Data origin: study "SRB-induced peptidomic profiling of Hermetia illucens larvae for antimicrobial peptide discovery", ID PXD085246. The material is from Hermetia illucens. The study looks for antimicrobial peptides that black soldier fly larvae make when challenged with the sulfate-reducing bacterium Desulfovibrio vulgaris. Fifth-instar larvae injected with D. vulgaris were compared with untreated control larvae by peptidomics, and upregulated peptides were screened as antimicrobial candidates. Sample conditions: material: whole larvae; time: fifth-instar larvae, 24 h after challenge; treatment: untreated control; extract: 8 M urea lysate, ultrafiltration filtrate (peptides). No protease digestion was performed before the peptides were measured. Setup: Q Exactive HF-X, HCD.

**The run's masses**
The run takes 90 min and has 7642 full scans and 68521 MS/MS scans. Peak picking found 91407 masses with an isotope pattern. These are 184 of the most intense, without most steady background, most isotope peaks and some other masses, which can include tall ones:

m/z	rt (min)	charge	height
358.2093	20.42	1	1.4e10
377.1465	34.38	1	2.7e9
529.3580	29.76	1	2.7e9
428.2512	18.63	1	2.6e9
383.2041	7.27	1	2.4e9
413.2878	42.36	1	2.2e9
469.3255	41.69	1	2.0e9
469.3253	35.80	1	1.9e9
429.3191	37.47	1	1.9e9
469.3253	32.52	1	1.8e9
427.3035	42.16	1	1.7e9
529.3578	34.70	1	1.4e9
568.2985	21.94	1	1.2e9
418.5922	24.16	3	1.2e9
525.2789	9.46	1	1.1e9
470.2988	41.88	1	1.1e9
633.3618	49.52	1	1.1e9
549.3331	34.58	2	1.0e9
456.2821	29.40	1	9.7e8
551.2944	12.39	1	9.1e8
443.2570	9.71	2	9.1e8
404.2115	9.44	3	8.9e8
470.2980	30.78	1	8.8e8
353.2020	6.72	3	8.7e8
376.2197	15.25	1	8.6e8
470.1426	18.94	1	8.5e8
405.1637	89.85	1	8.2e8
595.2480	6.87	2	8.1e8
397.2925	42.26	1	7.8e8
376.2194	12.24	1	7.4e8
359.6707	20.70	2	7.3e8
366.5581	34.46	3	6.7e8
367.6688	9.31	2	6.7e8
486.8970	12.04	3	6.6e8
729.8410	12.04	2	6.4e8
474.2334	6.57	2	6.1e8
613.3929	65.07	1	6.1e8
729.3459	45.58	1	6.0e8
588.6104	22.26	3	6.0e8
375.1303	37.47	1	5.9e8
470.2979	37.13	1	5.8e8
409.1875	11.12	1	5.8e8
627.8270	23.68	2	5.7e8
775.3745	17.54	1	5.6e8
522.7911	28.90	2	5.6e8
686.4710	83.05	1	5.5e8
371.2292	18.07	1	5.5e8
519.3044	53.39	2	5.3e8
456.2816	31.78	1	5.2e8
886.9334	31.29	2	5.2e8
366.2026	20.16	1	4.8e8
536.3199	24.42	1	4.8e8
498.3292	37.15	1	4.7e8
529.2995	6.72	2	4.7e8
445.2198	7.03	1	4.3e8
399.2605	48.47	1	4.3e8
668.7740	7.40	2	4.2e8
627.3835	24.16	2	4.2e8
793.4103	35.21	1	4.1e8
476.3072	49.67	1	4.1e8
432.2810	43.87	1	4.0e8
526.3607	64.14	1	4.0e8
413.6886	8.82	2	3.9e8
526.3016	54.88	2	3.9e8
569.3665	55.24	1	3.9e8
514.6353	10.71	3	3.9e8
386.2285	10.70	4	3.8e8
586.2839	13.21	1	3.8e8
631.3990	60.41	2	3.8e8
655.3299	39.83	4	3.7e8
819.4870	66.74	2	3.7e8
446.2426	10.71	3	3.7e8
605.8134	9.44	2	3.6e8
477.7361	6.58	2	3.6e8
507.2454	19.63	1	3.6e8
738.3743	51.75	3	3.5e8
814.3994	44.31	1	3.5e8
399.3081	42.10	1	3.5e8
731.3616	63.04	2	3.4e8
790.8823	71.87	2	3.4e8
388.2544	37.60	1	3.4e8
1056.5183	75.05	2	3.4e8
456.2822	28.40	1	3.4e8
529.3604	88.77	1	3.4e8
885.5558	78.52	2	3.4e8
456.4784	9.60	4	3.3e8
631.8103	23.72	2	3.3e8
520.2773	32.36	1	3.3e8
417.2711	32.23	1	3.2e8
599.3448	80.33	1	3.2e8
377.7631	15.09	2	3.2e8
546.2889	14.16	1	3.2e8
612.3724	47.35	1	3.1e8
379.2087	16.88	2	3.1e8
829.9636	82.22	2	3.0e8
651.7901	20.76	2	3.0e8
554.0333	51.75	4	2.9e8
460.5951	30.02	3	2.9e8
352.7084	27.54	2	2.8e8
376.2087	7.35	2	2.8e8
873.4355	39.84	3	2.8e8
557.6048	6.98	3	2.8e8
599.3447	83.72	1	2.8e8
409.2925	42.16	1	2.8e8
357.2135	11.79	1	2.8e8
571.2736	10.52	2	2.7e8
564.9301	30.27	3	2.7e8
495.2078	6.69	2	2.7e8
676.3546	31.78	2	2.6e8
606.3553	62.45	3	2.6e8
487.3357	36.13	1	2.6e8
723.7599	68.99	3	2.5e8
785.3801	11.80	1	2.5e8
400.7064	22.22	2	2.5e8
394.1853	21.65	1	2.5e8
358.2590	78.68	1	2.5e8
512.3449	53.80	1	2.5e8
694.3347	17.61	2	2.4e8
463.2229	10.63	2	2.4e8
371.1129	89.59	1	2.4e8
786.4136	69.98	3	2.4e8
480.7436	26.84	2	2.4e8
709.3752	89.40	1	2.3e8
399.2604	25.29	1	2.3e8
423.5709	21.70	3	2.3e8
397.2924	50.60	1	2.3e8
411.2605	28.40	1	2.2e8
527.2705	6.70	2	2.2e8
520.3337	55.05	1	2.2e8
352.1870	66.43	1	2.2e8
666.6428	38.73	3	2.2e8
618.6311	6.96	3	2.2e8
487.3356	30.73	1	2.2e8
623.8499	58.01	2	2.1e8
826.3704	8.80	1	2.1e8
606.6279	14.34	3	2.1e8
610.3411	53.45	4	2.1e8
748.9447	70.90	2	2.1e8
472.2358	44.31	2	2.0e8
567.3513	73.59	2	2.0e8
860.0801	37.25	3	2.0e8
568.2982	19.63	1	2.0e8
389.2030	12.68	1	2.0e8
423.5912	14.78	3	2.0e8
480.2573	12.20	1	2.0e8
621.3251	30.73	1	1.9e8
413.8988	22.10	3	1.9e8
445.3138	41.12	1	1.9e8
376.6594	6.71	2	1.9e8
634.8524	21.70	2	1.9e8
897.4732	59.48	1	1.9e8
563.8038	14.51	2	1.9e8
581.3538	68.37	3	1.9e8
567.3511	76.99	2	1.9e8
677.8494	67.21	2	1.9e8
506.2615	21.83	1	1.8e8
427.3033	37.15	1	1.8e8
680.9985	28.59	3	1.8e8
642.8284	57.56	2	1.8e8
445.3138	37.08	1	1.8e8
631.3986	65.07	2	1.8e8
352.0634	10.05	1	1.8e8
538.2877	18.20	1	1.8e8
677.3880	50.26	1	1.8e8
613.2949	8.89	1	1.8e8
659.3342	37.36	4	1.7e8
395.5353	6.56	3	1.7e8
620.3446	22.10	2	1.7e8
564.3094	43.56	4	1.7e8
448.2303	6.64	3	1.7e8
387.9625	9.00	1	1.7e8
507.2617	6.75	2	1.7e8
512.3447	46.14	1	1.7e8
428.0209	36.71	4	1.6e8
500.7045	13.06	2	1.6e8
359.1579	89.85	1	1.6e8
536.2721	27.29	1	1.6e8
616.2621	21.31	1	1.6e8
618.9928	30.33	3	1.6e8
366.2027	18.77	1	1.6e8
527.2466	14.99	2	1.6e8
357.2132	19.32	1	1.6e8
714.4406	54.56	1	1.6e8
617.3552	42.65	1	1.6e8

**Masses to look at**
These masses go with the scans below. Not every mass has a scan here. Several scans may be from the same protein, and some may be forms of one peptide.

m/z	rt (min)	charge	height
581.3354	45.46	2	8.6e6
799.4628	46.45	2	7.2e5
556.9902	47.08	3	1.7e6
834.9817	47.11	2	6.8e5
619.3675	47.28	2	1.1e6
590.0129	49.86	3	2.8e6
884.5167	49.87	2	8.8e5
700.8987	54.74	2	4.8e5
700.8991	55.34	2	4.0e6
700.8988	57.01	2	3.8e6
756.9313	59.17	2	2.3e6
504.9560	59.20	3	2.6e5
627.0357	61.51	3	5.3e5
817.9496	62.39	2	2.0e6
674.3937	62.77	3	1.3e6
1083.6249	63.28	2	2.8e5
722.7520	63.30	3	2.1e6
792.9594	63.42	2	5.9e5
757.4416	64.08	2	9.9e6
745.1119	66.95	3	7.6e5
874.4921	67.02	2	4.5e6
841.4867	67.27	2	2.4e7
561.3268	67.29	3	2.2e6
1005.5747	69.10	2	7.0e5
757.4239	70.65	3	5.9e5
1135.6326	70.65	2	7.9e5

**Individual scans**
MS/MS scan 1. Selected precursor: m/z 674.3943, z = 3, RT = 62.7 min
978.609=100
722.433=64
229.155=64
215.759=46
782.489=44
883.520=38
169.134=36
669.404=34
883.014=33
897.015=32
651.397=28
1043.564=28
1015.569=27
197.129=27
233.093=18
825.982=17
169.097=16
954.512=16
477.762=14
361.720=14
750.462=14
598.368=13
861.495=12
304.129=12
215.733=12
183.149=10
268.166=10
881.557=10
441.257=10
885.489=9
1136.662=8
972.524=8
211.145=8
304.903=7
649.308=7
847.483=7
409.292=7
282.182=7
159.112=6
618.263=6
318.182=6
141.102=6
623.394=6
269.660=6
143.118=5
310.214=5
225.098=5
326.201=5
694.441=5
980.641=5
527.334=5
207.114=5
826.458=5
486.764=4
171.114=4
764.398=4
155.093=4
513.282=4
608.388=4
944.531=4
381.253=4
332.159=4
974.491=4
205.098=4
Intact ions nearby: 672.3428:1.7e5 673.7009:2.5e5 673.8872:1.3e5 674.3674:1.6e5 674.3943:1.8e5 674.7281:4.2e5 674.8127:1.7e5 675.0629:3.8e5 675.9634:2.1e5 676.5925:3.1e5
Assignments:
ion	m/z
y2 +PL	229.155
y5 +RAA	527.334
y6 +A	598.368
y7 +A	669.404
y8 +L	782.489
y9 +V	881.557
y10 +P	978.609
b5	441.257
b6^2 +P	269.660
b7 +L	651.397
b7^2	326.201
b8 +A	722.433
b8^2	361.720
b9 +Y	885.489
b10 +S	972.524
b10^2	486.764
b11 +A	1043.564
b17^2	825.982
b18^2 +A	861.495
b19^2 +A	897.015
y2-18	211.145
y3-18	282.182
b10-18	954.512
b10-18^2	477.762
b11-18^2	513.282
a8	694.441
a10	944.531
a11	1015.569
AP-28 internal	141.102
AP internal	169.097
PV-28 internal	169.134
PV internal	197.129
APV internal	268.166
PVL internal	310.214
APVL internal	381.253
PVLAAR internal	608.388
Candidate sequences:
- AARAAPLAYSAPVLAARAAPL, very high, 99%
Source protein: Larval cuticle protein A2B (HERILL_LOCUS6310, A0A7R8YT67)

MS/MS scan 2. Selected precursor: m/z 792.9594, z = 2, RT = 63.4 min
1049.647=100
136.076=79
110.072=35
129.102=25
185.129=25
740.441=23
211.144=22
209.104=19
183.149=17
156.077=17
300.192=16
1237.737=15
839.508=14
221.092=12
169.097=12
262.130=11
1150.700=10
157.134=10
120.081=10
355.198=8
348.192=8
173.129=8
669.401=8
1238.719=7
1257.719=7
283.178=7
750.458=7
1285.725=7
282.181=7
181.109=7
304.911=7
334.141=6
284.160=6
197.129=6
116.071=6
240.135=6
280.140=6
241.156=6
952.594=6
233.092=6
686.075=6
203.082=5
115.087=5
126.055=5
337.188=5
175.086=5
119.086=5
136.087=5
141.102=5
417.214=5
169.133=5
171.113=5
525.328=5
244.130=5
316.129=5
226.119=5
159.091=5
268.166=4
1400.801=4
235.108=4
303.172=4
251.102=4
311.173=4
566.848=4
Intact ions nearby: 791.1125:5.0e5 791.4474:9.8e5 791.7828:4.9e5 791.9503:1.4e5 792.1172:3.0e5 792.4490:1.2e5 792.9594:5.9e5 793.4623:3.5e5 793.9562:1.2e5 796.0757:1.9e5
Assignments:
ion	m/z
y3 +PLA	300.192
y7	669.401
y8 +A	740.441
y9 +V	839.508
y10 +L	952.594
y11 +P	1049.647
y11^2	525.328
y12 +T	1150.700
y13 +S	1237.737
y14 +Y	1400.801
b2 +LA	185.129
b3 +Y	348.192
b13	1285.725
y3-18	282.181
y12-18^2	566.848
b4-18	417.214
a2	157.134
AP-28 internal	141.102
AP internal	169.097
VA internal	171.113
PL-28 internal	183.149
PL internal	211.144
YS-18 internal	233.092
AY internal	235.108
AAP internal	240.135
YS internal	251.102
imm Y	136.076
Candidate sequences:
- LAYSTPLVAARAAPLA, very high, 99%
Source protein: Larval cuticle protein A2B (HERILL_LOCUS6310, A0A7R8YT67)

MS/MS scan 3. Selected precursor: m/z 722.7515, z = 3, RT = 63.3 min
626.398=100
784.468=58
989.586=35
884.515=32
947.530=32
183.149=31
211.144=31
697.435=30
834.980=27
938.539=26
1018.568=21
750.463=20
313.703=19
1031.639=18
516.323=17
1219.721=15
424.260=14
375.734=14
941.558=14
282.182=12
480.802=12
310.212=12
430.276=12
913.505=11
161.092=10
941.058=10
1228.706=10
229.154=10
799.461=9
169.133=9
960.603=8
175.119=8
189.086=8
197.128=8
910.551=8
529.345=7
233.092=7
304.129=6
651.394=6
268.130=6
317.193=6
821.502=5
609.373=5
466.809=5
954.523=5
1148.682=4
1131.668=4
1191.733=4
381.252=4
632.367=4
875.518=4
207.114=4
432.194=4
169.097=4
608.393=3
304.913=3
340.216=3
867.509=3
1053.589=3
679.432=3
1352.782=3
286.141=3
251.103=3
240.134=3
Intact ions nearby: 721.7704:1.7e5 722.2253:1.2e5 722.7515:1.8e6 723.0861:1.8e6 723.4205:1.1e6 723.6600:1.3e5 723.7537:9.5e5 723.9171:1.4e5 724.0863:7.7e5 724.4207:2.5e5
Assignments:
ion	m/z
y1 +R	175.119
y3 +AA	317.193
y4 +L	430.276
y5 +V	529.345
y6 +P	626.398
y6^2	313.703
y7 +A	697.435
y8 +S	784.468
y9 +Y	947.530
y10 +A	1018.568
y12 +PL	1228.706
y16^2	799.461
y17^2 +A	834.980
y18^2 +V	884.515
y19^2 +L	941.058
y20^2 +P	989.586
b2 +ST	189.086
b3 +P	286.141
b9	867.509
b10 +A	938.539
b12 +PL	1148.682
b13 +A	1219.721
y6-17	609.373
y18-18^2	875.518
b3-18	268.130
a2	161.092
a10	910.551
AP internal	169.097
PV-28 internal	169.133
PL-28 internal	183.149
PV internal	197.128
PL internal	211.144
YS-18 internal	233.092
AAP internal	240.134
YS internal	251.103
APL internal	282.182
PLV internal	310.212
PLVA internal	381.252
y19^2+i	941.558
Candidate sequences:
- STPLVAARAAPLAYSAPVLAAR, very high, 99%
Source protein: Larval cuticle protein A2B (HERILL_LOCUS6310, A0A7R8YT67)

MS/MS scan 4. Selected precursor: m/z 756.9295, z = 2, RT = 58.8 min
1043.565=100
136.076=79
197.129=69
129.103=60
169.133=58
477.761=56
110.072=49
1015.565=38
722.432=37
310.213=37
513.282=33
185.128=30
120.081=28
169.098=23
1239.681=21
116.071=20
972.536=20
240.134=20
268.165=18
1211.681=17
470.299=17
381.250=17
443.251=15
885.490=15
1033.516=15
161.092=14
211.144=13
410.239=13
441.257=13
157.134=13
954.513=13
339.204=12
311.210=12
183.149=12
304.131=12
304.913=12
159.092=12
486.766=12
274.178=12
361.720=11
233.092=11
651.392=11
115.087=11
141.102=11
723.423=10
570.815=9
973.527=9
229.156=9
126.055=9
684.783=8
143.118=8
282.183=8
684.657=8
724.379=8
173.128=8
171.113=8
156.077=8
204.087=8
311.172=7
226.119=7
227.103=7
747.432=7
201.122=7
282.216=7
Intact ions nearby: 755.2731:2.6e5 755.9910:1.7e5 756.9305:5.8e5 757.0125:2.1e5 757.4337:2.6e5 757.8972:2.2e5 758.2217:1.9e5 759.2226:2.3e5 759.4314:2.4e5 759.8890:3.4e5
Against scan 1, this peptide measures about 508.32 Da lighter. Recurring here: scan 1's b5, b7, b8, b8^2, b9, b10, b10^2 and b11. Shifted by that mass: that scan's y7 to 161.092 (y2 here), y8 to 274.178 (y3 here), y10 to 470.299 (y5 here).
Assignments:
ion	m/z
y2 +AA	161.092
y3 +L	274.178
y5 +PV	470.299
b5	441.257
b7 +PL	651.392
b8 +A	722.432
b8^2	361.720
b9 +Y	885.490
b9^2	443.251
b10 +S	972.536
b10^2	486.766
b11 +A	1043.565
b12^2 +P	570.815
b13 +V	1239.681
b10-18	954.513
b10-18^2	477.761
b11-18^2	513.282
a2	115.087
a11	1015.565
AAP internal	240.134
APV internal	268.165
APL internal	282.183
PVL internal	310.213
APVL internal	381.250
imm Y	136.076
Candidate sequences:
- AARAAPLAYSAPVLAA, very high, 98%
Source protein: Larval cuticle protein A2B (HERILL_LOCUS6310, A0A7R8YT67)

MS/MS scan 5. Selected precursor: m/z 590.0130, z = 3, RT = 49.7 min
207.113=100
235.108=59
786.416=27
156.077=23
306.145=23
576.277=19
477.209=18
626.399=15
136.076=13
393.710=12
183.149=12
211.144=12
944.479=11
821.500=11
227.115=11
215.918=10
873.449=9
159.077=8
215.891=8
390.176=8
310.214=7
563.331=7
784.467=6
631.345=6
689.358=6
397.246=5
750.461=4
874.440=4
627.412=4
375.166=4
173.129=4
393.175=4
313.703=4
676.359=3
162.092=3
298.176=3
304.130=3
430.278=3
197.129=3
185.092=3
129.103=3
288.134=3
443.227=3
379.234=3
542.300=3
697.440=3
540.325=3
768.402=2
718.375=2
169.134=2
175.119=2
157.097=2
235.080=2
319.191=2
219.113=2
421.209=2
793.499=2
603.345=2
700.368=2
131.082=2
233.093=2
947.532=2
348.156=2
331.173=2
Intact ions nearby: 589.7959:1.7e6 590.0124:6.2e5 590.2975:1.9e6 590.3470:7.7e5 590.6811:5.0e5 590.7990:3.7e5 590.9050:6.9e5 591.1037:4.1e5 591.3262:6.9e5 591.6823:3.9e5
Against scan 3, the neutral mass is about 398.22 Da lighter. Shared peaks include scan 3's y1, y4, y6, y6^2, y7, y8 and y9. Moved by the same mass: that scan's b10 to 540.325 (b6 here), b12 to 750.461 (b8 here), b13 to 821.500 (b9 here).
Assignments:
ion	m/z
y1 +R	175.119
y4 +LAA	430.278
y6 +PV	626.399
y6^2	313.703
y7 +A	697.440
y8 +S	784.467
y9 +Y	947.532
b6	540.325
b7^2 +P	319.191
b8 +L	750.461
b9 +A	821.500
a9	793.499
imm Y	136.076
Candidate sequences:
- VAARAAPLAYSAPVLAAR, high, 90%
Source protein: Larval cuticle protein A2B (HERILL_LOCUS6310, A0A7R8YT67)

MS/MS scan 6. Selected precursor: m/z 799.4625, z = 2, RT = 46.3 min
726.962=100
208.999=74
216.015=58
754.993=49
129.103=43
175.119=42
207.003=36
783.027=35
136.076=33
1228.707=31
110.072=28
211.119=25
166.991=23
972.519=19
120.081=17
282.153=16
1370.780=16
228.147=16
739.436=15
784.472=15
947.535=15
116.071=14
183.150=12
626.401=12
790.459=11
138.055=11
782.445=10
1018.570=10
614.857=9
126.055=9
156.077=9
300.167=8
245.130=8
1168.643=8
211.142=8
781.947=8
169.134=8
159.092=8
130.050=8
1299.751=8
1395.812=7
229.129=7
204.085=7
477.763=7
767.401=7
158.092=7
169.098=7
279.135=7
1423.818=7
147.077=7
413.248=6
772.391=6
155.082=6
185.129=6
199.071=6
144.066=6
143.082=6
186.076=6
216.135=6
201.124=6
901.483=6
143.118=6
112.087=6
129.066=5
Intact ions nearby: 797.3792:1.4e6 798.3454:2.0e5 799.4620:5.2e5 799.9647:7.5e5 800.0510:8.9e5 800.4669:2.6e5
Relative to scan 5, the neutral mass is about 170.11 Da lighter. Recurring here: scan 5's y1, y6, y8 and y9.
Assignments:
ion	m/z
y1 +R	175.119
y6	626.401
y8 +SA	784.472
y9 +Y	947.535
y10 +A	1018.570
y12 +PL	1228.707
y12^2	614.857
y13 +A	1299.751
y14 +A	1370.780
b2 +AR	228.147
b9	901.483
b10 +A	972.519
b12 +PV	1168.643
b15 +LAA	1423.818
y1-17	158.092
y2-17	229.129
y3-17	300.167
y4-17	413.248
b2-17	211.119
b3-17	282.153
b10-18^2	477.763
a15	1395.812
parent-18^2	790.459
imm R-17	112.087
imm Y	136.076
Candidate sequences:
- ARAAPLAYSAPVLAAR, very high, 99%
Source protein: Larval cuticle protein A2B (HERILL_LOCUS6310, A0A7R8YT67)

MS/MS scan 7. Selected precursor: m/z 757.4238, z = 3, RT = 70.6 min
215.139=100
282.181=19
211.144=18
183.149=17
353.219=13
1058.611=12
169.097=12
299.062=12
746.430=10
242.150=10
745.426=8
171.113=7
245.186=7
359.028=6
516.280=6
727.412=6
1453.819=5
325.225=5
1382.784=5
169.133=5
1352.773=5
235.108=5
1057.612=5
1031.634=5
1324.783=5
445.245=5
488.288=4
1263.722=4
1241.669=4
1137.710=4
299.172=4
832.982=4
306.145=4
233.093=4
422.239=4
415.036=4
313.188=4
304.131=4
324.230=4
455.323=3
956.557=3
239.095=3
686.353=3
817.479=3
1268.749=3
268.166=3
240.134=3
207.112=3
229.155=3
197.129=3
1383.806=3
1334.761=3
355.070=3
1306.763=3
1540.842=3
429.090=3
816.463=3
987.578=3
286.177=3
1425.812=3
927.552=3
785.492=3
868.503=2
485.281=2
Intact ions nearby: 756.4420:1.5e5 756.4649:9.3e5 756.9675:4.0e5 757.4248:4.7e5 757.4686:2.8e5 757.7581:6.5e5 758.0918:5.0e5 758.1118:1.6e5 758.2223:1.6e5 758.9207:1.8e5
Assignments:
ion	m/z
y2 +PV	215.139
y3 +A	286.177
b2 +AP	169.097
b3 +L	282.181
b4 +A	353.219
b5 +Y	516.280
b14	1382.784
b15 +A	1453.819
b15^2	727.412
y2-18	197.129
y3-18	268.166
b7-18	686.353
a4	325.225
a5	488.288
AAP internal	240.134
VAA internal	242.150
PLAY internal	445.245
Candidate sequences:
- APLAYSTPLVAARAAPLAYSAPV, high, 90%
Source protein: Larval cuticle protein A2B (HERILL_LOCUS6310, A0A7R8YT67)

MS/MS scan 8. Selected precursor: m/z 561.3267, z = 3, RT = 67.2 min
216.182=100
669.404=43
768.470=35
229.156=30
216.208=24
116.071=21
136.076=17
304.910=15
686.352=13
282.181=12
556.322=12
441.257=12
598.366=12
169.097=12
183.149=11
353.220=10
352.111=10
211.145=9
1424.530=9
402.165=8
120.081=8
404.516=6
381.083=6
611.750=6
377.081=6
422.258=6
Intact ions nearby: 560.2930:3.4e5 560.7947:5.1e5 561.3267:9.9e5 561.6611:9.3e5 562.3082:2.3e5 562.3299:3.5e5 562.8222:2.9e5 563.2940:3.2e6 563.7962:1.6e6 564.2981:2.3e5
Relative to scan 7, the neutral mass is about 588.29 Da lighter. Recurring here: scan 7's b2, b3 and b4.
Assignments:
ion	m/z
y2 +PL	229.156
y6	598.366
y7 +A	669.404
y8 +V	768.470
b2 +AP	169.097
b3 +L	282.181
b4 +A	353.220
y2-18	211.145
b7-18	686.352
imm Y	136.076
Candidate sequences:
- APLAYSTPLVAARAAPL, high, 90%
Source protein: Larval cuticle protein A2B (HERILL_LOCUS6310, A0A7R8YT67)

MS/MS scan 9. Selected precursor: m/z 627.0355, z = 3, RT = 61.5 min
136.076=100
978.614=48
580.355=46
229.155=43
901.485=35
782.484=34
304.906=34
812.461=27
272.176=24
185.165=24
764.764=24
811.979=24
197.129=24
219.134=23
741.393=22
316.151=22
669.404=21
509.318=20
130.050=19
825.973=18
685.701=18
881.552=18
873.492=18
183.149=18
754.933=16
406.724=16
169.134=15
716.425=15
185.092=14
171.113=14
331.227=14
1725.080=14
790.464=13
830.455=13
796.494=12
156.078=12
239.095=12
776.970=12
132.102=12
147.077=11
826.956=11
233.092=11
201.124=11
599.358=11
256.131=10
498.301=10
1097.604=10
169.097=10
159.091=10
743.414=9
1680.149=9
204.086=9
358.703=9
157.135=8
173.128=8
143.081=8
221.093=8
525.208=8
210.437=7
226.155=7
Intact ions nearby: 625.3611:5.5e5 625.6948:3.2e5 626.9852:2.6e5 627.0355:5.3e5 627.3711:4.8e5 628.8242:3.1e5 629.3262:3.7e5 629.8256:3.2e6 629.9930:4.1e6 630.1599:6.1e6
Relative to scan 1, this peptide measures about 142.08 Da lighter. The peaks in common include scan 1's y2, y7, y8, y9 and y10. Shifted by that mass: scan 1's b7 to 509.318 (b5 here), b8 to 580.355 (b6 here), b9 to 743.414 (b7 here), b10 to 830.455 (b8 here), b11 to 901.485 (b9 here).
Assignments:
ion	m/z
y1 +L	132.102
y2 +P	229.155
y7	669.404
y8 +L	782.484
y9 +V	881.552
y10 +P	978.614
b5	509.318
b6 +A	580.355
b7 +Y	743.414
b8 +S	830.455
b9 +A	901.485
b11 +PV	1097.604
b15^2	754.933
b16^2 +A	790.464
b17^2 +A	825.973
b8-18^2	406.724
a9	873.492
AA internal	143.081
AP internal	169.097
PV-28 internal	169.134
PV internal	197.129
imm Y	136.076
Candidate sequences:
- RAAPLAYSAPVLAARAAPL, very high, 99%
Source protein: Larval cuticle protein A2B (HERILL_LOCUS6310, A0A7R8YT67)

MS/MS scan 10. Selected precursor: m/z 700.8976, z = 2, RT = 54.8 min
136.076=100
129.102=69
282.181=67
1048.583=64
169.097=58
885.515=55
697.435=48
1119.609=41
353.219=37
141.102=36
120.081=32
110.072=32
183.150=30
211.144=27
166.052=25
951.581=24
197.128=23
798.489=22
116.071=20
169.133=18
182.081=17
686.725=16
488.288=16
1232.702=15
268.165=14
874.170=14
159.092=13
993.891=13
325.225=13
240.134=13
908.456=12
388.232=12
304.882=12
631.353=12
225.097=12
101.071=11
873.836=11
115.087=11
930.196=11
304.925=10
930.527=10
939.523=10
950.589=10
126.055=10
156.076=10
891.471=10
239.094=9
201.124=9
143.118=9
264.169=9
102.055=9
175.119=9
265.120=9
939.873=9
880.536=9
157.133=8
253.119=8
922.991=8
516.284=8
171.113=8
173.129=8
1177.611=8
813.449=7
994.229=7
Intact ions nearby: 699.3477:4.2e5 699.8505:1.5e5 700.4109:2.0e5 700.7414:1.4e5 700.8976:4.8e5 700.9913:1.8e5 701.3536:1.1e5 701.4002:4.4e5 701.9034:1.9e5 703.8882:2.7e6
Against scan 8, the neutral mass is about 281.18 Da lighter. Shared peaks include scan 8's b2, b3 and b4. Shifted by that mass: that scan's y7 to 388.232 (y4 here).
Assignments:
ion	m/z
y4	388.232
y7 +PLV	697.435
y8 +T	798.489
y9 +S	885.515
y10 +Y	1048.583
y11 +A	1119.609
y12 +L	1232.702
b2 +AP	169.097
b3 +L	282.181
b4 +A	353.219
b5 +Y	516.284
b3-18	264.169
a2	141.102
a4	325.225
a5	488.288
VA-28 internal	143.118
VA internal	171.113
PL-28 internal	183.150
PL internal	211.144
imm Y	136.076
Candidate sequences:
- APLAYSTPLVAARA, very high, 99%
Source protein: Larval cuticle protein A2B (HERILL_LOCUS6310, A0A7R8YT67)

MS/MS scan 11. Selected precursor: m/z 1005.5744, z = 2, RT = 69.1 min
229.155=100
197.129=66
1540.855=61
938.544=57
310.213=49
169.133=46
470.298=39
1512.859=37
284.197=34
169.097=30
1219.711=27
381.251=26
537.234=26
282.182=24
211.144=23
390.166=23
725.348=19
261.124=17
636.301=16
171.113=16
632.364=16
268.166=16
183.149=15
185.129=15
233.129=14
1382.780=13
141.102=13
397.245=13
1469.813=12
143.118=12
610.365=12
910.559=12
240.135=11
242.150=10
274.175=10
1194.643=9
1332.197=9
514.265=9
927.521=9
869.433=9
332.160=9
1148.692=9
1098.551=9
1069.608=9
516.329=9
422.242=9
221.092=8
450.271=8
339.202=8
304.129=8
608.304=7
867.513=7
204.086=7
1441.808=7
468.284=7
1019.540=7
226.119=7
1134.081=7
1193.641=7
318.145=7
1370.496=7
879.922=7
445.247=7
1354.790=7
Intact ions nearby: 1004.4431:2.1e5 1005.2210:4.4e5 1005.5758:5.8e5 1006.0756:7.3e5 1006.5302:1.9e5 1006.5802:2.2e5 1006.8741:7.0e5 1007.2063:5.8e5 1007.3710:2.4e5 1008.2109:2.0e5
Relative to scan 3, the neutral mass is about 156.10 Da lighter. Shared peaks include that scan's b9, b10, b12 and b13. Shifted by that mass: that scan's y4 to 274.175 (y3 here), y6 to 470.298 (y5 here).
Assignments:
ion	m/z
y3 +LAA	274.175
y5 +PV	470.298
y15	1441.808
y16 +A	1512.859
b9	867.513
b10 +A	938.544
b12 +PL	1148.692
b13 +A	1219.711
b13^2	610.365
b14 +Y	1382.780
b15 +S	1469.813
b16 +A	1540.855
a14	1354.790
AAP internal	240.135
VAA internal	242.150
APV internal	268.166
APL internal	282.182
LVA internal	284.197
PLV internal	310.213
PLVA internal	381.251
PLAY internal	445.247
Candidate sequences:
- STPLVAARAAPLAYSAPVLAA, very high, 99%
Source protein: Larval cuticle protein A2B (HERILL_LOCUS6310, A0A7R8YT67)

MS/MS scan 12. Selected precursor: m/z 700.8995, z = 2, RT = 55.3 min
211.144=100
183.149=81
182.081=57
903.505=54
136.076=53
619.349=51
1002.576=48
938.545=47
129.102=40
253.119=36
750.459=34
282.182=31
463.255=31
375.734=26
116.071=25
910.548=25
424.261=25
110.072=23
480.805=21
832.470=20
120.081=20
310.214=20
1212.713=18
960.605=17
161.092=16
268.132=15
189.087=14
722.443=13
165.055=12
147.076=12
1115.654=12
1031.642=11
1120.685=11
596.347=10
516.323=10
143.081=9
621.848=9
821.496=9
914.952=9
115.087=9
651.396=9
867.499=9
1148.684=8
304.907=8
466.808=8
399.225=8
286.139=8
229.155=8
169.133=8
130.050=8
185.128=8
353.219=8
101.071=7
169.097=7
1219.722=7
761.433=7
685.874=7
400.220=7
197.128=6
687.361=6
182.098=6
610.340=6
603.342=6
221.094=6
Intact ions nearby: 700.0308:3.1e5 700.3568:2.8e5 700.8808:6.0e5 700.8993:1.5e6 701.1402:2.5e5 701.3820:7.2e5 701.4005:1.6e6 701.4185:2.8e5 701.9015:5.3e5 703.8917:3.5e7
Compared with scan 11, this peptide measures about 609.35 Da lighter. The peaks in common include scan 11's b9, b10, b12 and b13. Moved by the same mass: scan 11's y15 to 832.470 (y8 here), y16 to 903.505 (y9 here).
Assignments:
ion	m/z
y1 +Y	182.081
y2 +A	253.119
y4 +PL	463.255
y7 +RAA	761.433
y8 +A	832.470
y9 +A	903.505
y10 +V	1002.576
y11 +L	1115.654
y12 +P	1212.713
b2 +ST	189.087
b3 +P	286.139
b4 +L	399.225
b9	867.499
b10 +A	938.545
b12 +PL	1148.684
b13 +A	1219.722
b3-18	268.132
a2	161.092
a10	910.548
a12	1120.685
APL internal	282.182
PLV internal	310.214
AAPL internal	353.219
imm Y	136.076
Candidate sequences:
- STPLVAARAAPLAY, very high, 99%
Source protein: Larval cuticle protein A2B (HERILL_LOCUS6310, A0A7R8YT67)

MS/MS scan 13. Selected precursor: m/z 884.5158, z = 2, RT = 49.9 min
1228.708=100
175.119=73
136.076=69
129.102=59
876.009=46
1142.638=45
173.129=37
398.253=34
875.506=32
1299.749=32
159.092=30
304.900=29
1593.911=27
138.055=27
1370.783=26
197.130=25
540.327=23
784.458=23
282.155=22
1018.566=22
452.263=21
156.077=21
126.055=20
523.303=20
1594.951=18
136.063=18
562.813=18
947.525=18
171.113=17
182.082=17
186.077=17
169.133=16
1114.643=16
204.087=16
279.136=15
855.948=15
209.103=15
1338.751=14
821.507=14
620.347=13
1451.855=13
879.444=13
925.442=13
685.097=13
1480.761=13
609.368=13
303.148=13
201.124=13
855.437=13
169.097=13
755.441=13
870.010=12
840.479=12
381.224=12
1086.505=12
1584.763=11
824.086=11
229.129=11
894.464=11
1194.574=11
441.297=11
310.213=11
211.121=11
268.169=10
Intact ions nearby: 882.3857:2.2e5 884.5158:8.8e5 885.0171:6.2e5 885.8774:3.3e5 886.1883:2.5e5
The same neutral mass as scan 5, at another charge and at about the same time. The peaks in common include that scan's b6, b9, y1, y8 and y9.
Assignments:
ion	m/z
y1 +R	175.119
y8	784.458
y9 +Y	947.525
y10 +A	1018.566
y12 +PL	1228.708
y13 +A	1299.749
y14 +A	1370.783
b2 +VA	171.113
b4 +AR	398.253
b6 +AA	540.327
b9 +PLA	821.507
b12 +YSA	1142.638
b13^2 +P	620.347
b14 +V	1338.751
b15 +L	1451.855
b17 +AA	1593.911
y2-17	229.129
y6-17	609.368
y11-17	1114.643
y15-17^2	755.441
b4-17	381.224
b5-17	452.263
b6-17	523.303
b12-18^2	562.813
parent-18^2	875.506
parent-17^2	876.009
AP internal	169.097
PV-28 internal	169.133
PV internal	197.130
PVL internal	310.213
imm Y	136.076
Candidate sequences:
- VAARAAPLAYSAPVLAAR, very high, 99%
Source protein: Larval cuticle protein A2B (HERILL_LOCUS6310, A0A7R8YT67)

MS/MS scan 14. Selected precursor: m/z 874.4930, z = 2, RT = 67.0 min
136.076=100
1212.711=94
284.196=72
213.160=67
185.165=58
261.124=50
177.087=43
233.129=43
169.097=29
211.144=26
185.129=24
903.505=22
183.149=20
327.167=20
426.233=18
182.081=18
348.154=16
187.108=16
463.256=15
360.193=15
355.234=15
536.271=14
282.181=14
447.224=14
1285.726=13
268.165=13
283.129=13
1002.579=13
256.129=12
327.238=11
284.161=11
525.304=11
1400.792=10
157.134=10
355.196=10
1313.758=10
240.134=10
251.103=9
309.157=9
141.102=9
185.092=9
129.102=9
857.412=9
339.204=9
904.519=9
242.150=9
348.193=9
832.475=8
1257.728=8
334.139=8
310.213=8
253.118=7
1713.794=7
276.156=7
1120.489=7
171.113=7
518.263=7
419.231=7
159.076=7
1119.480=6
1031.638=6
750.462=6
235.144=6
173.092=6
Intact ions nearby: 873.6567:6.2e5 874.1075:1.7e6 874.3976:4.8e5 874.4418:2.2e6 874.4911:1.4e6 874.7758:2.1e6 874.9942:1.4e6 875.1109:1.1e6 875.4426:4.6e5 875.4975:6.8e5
Relative to scan 2, the neutral mass is about 163.07 Da heavier. Recurring here: scan 2's b2, b3 and b13. Shifted by that mass: scan 2's y3 to 463.256 (y4 here), y7 to 832.475 (y8 here), y8 to 903.505 (y9 here), y9 to 1002.579 (y10 here), y11 to 1212.711 (y12 here).
Assignments:
ion	m/z
y1 +Y	182.081
y2 +A	253.118
y4 +PL	463.256
y8	832.475
y9 +A	903.505
y10 +V	1002.579
y12 +PL	1212.711
y13 +T	1313.758
y14 +S	1400.792
b2 +LA	185.129
b3 +Y	348.193
b5 +ST	536.271
b13	1285.726
b5-18	518.263
a2	157.134
a13	1257.728
AAP internal	240.134
VAA internal	242.150
APL internal	282.181
LVA internal	284.196
PLV internal	310.213
LVAA internal	355.234
imm Y	136.076
Candidate sequences:
- LAYSTPLVAARAAPLAY, very high, 99%
Source protein: Larval cuticle protein A2B (HERILL_LOCUS6310, A0A7R8YT67)

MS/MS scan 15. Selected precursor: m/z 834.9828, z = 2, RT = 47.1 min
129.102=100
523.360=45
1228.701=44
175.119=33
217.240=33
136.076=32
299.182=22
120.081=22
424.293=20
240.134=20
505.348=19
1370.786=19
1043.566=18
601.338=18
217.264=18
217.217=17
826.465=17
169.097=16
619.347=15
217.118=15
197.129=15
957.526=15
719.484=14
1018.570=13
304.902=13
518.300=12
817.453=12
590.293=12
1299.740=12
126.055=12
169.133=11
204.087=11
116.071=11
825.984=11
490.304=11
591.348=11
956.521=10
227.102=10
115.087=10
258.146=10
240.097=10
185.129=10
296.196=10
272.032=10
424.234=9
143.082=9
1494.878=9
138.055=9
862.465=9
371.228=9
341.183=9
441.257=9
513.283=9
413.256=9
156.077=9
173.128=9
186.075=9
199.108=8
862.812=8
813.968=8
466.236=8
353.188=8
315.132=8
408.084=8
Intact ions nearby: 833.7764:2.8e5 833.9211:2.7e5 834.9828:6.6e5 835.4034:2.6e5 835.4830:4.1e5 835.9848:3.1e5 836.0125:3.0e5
Against scan 6, this peptide measures about 71.04 Da heavier. Shared peaks include scan 6's y1, y10, y12, y13 and y14. Shifted by that mass: scan 6's b2 to 299.182 (b3 here), b10 to 1043.566 (b11 here).
Assignments:
ion	m/z
y1 +R	175.119
y10	1018.570
y12 +PL	1228.701
y13 +A	1299.740
y14 +A	1370.786
b2 +AA	143.082
b3 +R	299.182
b5 +AA	441.257
b11	1043.566
y4-17	413.256
b5-17	424.234
b11-18^2	513.283
a2	115.087
parent-18^2	825.984
parent-17^2	826.465
AAP internal	240.134
imm Y	136.076
Candidate sequences:
- AARAAPLAYSAPVLAAR, high, 90%
Source protein: Larval cuticle protein A2B (HERILL_LOCUS6310, A0A7R8YT67)

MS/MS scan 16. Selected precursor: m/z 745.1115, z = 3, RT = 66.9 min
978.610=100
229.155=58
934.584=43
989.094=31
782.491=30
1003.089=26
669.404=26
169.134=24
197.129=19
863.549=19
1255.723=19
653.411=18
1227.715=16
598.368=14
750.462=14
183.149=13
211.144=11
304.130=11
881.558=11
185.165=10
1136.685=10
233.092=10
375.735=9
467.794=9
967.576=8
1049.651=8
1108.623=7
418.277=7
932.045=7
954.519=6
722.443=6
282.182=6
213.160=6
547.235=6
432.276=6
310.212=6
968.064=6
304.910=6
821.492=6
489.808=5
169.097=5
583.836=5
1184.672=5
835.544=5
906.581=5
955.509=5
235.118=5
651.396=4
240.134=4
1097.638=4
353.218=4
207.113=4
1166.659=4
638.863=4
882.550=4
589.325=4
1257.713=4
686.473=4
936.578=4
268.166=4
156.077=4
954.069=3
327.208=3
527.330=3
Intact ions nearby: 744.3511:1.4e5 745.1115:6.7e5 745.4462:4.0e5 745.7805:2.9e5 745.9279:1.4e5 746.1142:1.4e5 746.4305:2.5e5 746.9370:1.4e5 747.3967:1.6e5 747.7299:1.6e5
Against scan 1, the neutral mass is about 212.15 Da heavier. The peaks in common include that scan's y2, y5, y6, y7, y8, y9 and y10. Shifted by that mass, divided by the ion's charge: scan 1's b5 to 653.411 (b7 here), b6^2 to 375.735 (b8^2 here), b7 to 863.549 (b9 here), b7^2 to 432.276 (b9^2 here), b8 to 934.584 (b10 here).
Assignments:
ion	m/z
y2 +PL	229.155
y5 +RAA	527.330
y6 +A	598.368
y7 +A	669.404
y8 +L	782.491
y9 +V	881.558
y10 +P	978.610
y10^2	489.808
y11 +A	1049.651
y12 +S	1136.685
b2 +LV	213.160
b7	653.411
b7^2	327.208
b8 +P	750.462
b8^2	375.735
b9 +L	863.549
b9^2	432.276
b10 +A	934.584
b10^2	467.794
b11 +Y	1097.638
b12 +S	1184.672
b13 +A	1255.723
b19^2	932.045
b20^2 +A	967.576
b21^2 +A	1003.089
y2-18	211.144
y3-18	282.182
y4-18	353.218
b12-18	1166.659
b12-18^2	583.836
a2	185.165
a13	1227.715
AP internal	169.097
PV-28 internal	169.134
PV internal	197.129
AAP internal	240.134
APV internal	268.166
PVL internal	310.212
Candidate sequences:
- LVAARAAPLAYSAPVLAARAAPL, very high, 99%
Source protein: Larval cuticle protein A2B (HERILL_LOCUS6310, A0A7R8YT67)

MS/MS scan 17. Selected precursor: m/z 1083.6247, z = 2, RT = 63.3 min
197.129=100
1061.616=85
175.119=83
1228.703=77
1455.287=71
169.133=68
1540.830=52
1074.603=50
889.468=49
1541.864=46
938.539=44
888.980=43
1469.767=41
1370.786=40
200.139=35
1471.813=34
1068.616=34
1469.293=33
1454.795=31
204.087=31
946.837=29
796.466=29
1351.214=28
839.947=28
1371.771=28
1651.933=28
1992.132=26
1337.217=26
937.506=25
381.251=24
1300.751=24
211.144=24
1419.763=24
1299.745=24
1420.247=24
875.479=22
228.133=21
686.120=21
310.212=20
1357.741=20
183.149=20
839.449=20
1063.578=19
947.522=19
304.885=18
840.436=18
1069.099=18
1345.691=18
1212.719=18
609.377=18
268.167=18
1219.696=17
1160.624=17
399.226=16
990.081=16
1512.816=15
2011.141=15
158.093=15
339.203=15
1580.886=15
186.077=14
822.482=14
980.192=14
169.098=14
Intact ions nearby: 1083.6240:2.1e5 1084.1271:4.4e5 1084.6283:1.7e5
The same neutral mass as scan 3, at another charge and at about the same time. The peaks in common include scan 3's b10, b13, y1, y9 and y12.
Assignments:
ion	m/z
y1 +R	175.119
y9	947.522
y12 +PLA	1228.703
y13 +A	1299.745
y14 +A	1370.786
b4	399.226
b8	796.466
b10 +AA	938.539
b13 +PLA	1219.696
b16 +YSA	1540.830
b21	1992.132
y1-17	158.093
y6-17	609.377
y16-17	1580.886
y17-17	1651.933
parent-18^2	1074.603
APV internal	268.167
PLV internal	310.212
PLVA internal	381.251
y13+i	1300.751
Candidate sequences:
- STPLVAARAAPLAYSAPVLAAR, high, 90%
Source protein: Larval cuticle protein A2B (HERILL_LOCUS6310, A0A7R8YT67)

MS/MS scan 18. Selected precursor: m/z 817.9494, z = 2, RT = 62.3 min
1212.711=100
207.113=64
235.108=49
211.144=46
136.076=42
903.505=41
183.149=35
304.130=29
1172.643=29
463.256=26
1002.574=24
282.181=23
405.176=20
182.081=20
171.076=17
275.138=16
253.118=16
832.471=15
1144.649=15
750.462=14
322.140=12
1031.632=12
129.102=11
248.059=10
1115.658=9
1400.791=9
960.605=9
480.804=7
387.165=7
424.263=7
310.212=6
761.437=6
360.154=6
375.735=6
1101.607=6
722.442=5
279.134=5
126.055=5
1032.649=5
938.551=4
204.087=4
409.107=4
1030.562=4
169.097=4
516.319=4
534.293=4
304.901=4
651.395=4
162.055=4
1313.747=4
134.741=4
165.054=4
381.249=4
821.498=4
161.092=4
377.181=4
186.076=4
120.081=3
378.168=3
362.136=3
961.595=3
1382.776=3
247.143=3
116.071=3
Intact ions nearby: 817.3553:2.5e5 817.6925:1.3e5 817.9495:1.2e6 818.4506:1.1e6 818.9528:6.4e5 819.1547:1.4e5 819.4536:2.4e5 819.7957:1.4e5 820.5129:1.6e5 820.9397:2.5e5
Against scan 14, this peptide measures about 113.09 Da lighter. Recurring here: scan 14's y2, y4, y8, y9, y10, y12, y13 and y14. Shifted by that mass: scan 14's b3 to 235.108 (b2 here), b13 to 1172.643 (b12 here).
Assignments:
ion	m/z
y1 +Y	182.081
y2 +A	253.118
y4 +PL	463.256
y5 +A	534.293
y7 +RA	761.437
y8 +A	832.471
y9 +A	903.505
y10 +V	1002.574
y11 +L	1115.658
y12 +P	1212.711
y13 +T	1313.747
y14 +S	1400.791
b2 +AY	235.108
b3 +S	322.140
b10	1030.562
b11 +A	1101.607
b12 +A	1172.643
b14 +PL	1382.776
b3-18	304.130
b4-18	405.176
a2	207.113
a12	1144.649
AP internal	169.097
PL-28 internal	183.149
PL internal	211.144
APL internal	282.181
PLV internal	310.212
PLVA internal	381.249
imm Y	136.076
Candidate sequences:
- AYSTPLVAARAAPLAY, very high, 99%
Source protein: Larval cuticle protein A2B (HERILL_LOCUS6310, A0A7R8YT67)

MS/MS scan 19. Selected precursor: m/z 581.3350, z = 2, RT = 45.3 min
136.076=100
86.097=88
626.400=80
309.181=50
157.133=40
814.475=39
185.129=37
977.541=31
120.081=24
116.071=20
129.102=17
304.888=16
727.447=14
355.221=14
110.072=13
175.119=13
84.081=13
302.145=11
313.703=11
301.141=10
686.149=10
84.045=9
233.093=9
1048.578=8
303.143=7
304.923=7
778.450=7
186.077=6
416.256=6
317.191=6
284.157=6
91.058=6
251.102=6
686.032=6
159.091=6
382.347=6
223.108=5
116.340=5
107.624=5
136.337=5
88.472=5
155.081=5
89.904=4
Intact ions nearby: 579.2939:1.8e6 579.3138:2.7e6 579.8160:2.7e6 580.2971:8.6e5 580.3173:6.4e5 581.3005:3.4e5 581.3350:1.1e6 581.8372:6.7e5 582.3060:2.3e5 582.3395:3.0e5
Against scan 2, the neutral mass is about 423.25 Da lighter. The peaks in common include scan 2's b2. Shifted by that mass, divided by the ion's charge: scan 2's y8 to 317.191 (y3 here), y9 to 416.256 (y4 here), y11 to 626.400 (y6 here), y11^2 to 313.703 (y6^2 here), y12 to 727.447 (y7 here).
Assignments:
ion	m/z
y1 +R	175.119
y3 +AA	317.191
y4 +V	416.256
y6 +PL	626.400
y6^2	313.703
y7 +T	727.447
y8 +S	814.475
y9 +Y	977.541
y10 +A	1048.578
b2 +LA	185.129
y7-18^2	355.221
a2	157.133
YS-28 internal	223.108
YS-18 internal	233.093
YS internal	251.102
imm L/I	86.097
imm Y	136.076
Candidate sequences:
- LAYSTPLVAAR, very high, 99%
Source protein: Larval cuticle protein A2B (HERILL_LOCUS6310, A0A7R8YT67)

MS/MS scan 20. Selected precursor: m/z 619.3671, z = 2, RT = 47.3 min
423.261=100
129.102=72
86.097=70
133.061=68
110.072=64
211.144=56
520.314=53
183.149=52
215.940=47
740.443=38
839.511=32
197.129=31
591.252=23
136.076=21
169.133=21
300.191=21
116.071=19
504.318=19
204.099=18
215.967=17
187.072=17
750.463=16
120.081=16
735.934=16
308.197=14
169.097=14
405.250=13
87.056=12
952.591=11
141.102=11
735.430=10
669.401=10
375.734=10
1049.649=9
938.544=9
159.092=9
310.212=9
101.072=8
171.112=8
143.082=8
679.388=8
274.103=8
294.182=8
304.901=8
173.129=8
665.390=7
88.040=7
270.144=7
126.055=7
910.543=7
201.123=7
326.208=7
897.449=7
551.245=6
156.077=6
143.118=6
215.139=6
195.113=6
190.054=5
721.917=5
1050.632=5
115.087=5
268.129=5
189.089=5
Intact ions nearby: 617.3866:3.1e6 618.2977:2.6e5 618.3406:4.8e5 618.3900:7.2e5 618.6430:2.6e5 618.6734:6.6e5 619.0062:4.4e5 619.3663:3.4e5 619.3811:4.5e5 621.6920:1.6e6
Relative to scan 12, this peptide measures about 163.06 Da lighter. Recurring here: scan 12's b2 and b10. Moved by the same mass: that scan's y4 to 300.191 (y3 here), y8 to 669.401 (y7 here), y9 to 740.443 (y8 here), y10 to 839.511 (y9 here), y11 to 952.591 (y10 here).
Assignments:
ion	m/z
y3 +PLA	300.191
y7	669.401
y8 +A	740.443
y9 +V	839.511
y10 +L	952.591
y11 +P	1049.649
b2 +ST	189.089
b10	938.544
b3-18	268.129
a10	910.543
imm L/I	86.097
Candidate sequences:
- STPLVAARAAPLA, very high, 99%
Source protein: Larval cuticle protein A2B (HERILL_LOCUS6310, A0A7R8YT67)

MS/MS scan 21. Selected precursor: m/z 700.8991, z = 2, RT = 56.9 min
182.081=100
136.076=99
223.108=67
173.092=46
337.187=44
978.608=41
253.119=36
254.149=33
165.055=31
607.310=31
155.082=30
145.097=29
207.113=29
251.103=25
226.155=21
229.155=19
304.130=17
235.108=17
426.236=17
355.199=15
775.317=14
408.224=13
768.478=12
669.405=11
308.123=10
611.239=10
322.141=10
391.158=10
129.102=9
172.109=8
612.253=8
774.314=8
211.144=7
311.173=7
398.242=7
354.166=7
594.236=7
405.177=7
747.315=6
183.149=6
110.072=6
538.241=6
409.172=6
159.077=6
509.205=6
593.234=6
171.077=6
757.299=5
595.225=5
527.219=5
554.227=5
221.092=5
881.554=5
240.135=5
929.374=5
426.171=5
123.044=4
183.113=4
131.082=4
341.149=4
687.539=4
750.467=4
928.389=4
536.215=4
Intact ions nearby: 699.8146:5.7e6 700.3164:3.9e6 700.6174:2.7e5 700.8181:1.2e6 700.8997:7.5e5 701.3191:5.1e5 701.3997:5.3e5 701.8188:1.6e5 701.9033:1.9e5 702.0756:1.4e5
Against scan 18, the neutral mass is about 234.10 Da lighter. Recurring here: scan 18's b2 and b3. Shifted by that mass: scan 18's y4 to 229.155 (y2 here), y9 to 669.405 (y7 here), y10 to 768.478 (y8 here), y11 to 881.554 (y9 here), y12 to 978.608 (y10 here).
Assignments:
ion	m/z
y2 +PL	229.155
y7	669.405
y8 +V	768.478
y9 +L	881.554
y10 +P	978.608
b2 +AY	235.108
b3 +S	322.141
y2-18	211.144
b3-18	304.130
b4-18	405.177
a2	207.113
AAP internal	240.135
imm Y	136.076
Candidate sequences:
- AYSTPLVAARAAPL, very high, 99%
Source protein: Larval cuticle protein A2B (HERILL_LOCUS6310, A0A7R8YT67)

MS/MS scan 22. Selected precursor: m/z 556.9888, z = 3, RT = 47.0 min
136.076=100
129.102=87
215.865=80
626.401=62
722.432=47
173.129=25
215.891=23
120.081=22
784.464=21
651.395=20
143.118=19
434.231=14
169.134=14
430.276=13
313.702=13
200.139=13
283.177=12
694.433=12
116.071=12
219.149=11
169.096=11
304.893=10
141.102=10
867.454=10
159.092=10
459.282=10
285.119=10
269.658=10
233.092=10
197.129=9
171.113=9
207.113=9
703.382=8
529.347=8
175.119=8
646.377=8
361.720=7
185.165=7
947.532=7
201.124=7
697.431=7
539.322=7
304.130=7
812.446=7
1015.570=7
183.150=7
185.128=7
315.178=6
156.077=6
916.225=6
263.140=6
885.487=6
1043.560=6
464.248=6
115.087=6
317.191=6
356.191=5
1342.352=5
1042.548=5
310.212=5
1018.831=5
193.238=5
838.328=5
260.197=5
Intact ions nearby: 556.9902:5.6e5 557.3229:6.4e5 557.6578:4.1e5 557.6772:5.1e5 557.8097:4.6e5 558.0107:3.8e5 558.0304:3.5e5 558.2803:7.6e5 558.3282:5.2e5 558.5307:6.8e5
Compared with scan 6, the neutral mass is about 71.03 Da heavier. Recurring here: scan 6's y1, y6, y8 and y9. Shifted by that mass: that scan's b10 to 1043.560 (b11 here).
Assignments:
ion	m/z
y1 +R	175.119
y3 +AA	317.191
y4 +L	430.276
y5 +V	529.347
y6 +P	626.401
y6^2	313.702
y7 +A	697.431
y8 +S	784.464
y9 +Y	947.532
b6^2	269.658
b7 +L	651.395
b8 +A	722.432
b8^2	361.720
b9 +Y	885.487
b11 +SA	1043.560
a2	115.087
a8	694.433
a11	1015.570
PVL internal	310.212
imm Y	136.076
Candidate sequences:
- AARAAPLAYSAPVLAAR, very high, 99%
Source protein: Larval cuticle protein A2B (HERILL_LOCUS6310, A0A7R8YT67)

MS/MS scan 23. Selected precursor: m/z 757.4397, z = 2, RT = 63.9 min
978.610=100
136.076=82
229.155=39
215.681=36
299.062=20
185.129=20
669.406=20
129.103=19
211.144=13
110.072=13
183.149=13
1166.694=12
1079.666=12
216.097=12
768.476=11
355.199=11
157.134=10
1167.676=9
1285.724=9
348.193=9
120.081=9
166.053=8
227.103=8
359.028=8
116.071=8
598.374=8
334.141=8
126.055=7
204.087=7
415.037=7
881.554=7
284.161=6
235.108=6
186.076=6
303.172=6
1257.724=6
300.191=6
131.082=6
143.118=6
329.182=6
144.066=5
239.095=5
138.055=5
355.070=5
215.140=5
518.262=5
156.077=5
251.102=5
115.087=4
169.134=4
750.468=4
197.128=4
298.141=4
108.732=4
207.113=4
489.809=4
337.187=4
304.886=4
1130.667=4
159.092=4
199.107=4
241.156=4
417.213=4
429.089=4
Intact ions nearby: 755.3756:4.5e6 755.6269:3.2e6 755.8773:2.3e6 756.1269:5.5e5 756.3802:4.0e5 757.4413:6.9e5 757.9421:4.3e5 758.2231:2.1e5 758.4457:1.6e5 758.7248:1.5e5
Relative to scan 2, the neutral mass is about 71.04 Da lighter. Shared peaks include scan 2's b2, b3 and b13. Moved by the same mass: that scan's y3 to 229.155 (y2 here), y7 to 598.374 (y6 here), y8 to 669.406 (y7 here), y9 to 768.476 (y8 here), y10 to 881.554 (y9 here).
Assignments:
ion	m/z
y2 +PL	229.155
y3 +A	300.191
y6 +ARA	598.374
y7 +A	669.406
y8 +V	768.476
y9 +L	881.554
y10 +P	978.610
y10^2	489.809
y11 +T	1079.666
y12 +S	1166.694
b2 +LA	185.129
b3 +Y	348.193
b13	1285.724
y2-18	211.144
b4-18	417.213
b5-18	518.262
a2	157.134
TP internal	199.107
AY-28 internal	207.113
AY internal	235.108
YS internal	251.102
imm Y	136.076
Candidate sequences:
- LAYSTPLVAARAAPL, very high, 99%
Source protein: Larval cuticle protein A2B (HERILL_LOCUS6310, A0A7R8YT67)

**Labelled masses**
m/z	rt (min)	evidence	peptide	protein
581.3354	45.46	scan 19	LAYSTPLVAAR	Larval cuticle protein A2B (A0A7R8YT67)
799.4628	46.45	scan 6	ARAAPLAYSAPVLAAR	Larval cuticle protein A2B (A0A7R8YT67)
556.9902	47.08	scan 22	AARAAPLAYSAPVLAAR	Larval cuticle protein A2B (A0A7R8YT67)
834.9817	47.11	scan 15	AARAAPLAYSAPVLAAR	Larval cuticle protein A2B (A0A7R8YT67)
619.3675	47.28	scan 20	STPLVAARAAPLA	Larval cuticle protein A2B (A0A7R8YT67)
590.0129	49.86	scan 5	VAARAAPLAYSAPVLAAR	Larval cuticle protein A2B (A0A7R8YT67)
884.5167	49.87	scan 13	VAARAAPLAYSAPVLAAR	Larval cuticle protein A2B (A0A7R8YT67)
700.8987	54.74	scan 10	APLAYSTPLVAARA	Larval cuticle protein A2B (A0A7R8YT67)
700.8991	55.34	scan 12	STPLVAARAAPLAY	Larval cuticle protein A2B (A0A7R8YT67)
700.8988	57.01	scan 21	AYSTPLVAARAAPL	Larval cuticle protein A2B (A0A7R8YT67)
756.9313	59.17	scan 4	AARAAPLAYSAPVLAA	Larval cuticle protein A2B (A0A7R8YT67)
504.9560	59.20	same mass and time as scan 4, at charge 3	AARAAPLAYSAPVLAA	Larval cuticle protein A2B (A0A7R8YT67)
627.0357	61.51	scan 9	RAAPLAYSAPVLAARAAPL	Larval cuticle protein A2B (A0A7R8YT67)
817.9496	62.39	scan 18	AYSTPLVAARAAPLAY	Larval cuticle protein A2B (A0A7R8YT67)
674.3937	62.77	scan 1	AARAAPLAYSAPVLAARAAPL	Larval cuticle protein A2B (A0A7R8YT67)
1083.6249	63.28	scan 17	STPLVAARAAPLAYSAPVLAAR	Larval cuticle protein A2B (A0A7R8YT67)
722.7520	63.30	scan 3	STPLVAARAAPLAYSAPVLAAR	Larval cuticle protein A2B (A0A7R8YT67)
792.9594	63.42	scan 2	LAYSTPLVAARAAPLA	Larval cuticle protein A2B (A0A7R8YT67)
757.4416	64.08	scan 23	LAYSTPLVAARAAPL	Larval cuticle protein A2B (A0A7R8YT67)
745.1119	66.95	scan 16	LVAARAAPLAYSAPVLAARAAPL	Larval cuticle protein A2B (A0A7R8YT67)
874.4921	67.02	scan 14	LAYSTPLVAARAAPLAY	Larval cuticle protein A2B (A0A7R8YT67)
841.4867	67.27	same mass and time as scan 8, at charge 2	APLAYSTPLVAARAAPL	Larval cuticle protein A2B (A0A7R8YT67)
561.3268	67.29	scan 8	APLAYSTPLVAARAAPL	Larval cuticle protein A2B (A0A7R8YT67)
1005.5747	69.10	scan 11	STPLVAARAAPLAYSAPVLAA	Larval cuticle protein A2B (A0A7R8YT67)
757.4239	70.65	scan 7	APLAYSTPLVAARAAPLAYSAPV	Larval cuticle protein A2B (A0A7R8YT67)
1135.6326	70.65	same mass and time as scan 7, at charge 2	APLAYSTPLVAARAAPLAYSAPV	Larval cuticle protein A2B (A0A7R8YT67)

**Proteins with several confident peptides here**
- Scans 1, 2, 3, 4, 5, 6, 7, 8, 9, 10, 11, 12, 13, 14, 15, 16, 17, 18, 19, 20, 21, 22 and 23: 20 peptides of Larval cuticle protein A2B (HERILL_LOCUS6310, A0A7R8YT67). These scans cover residues 46-76 of its 225 residues.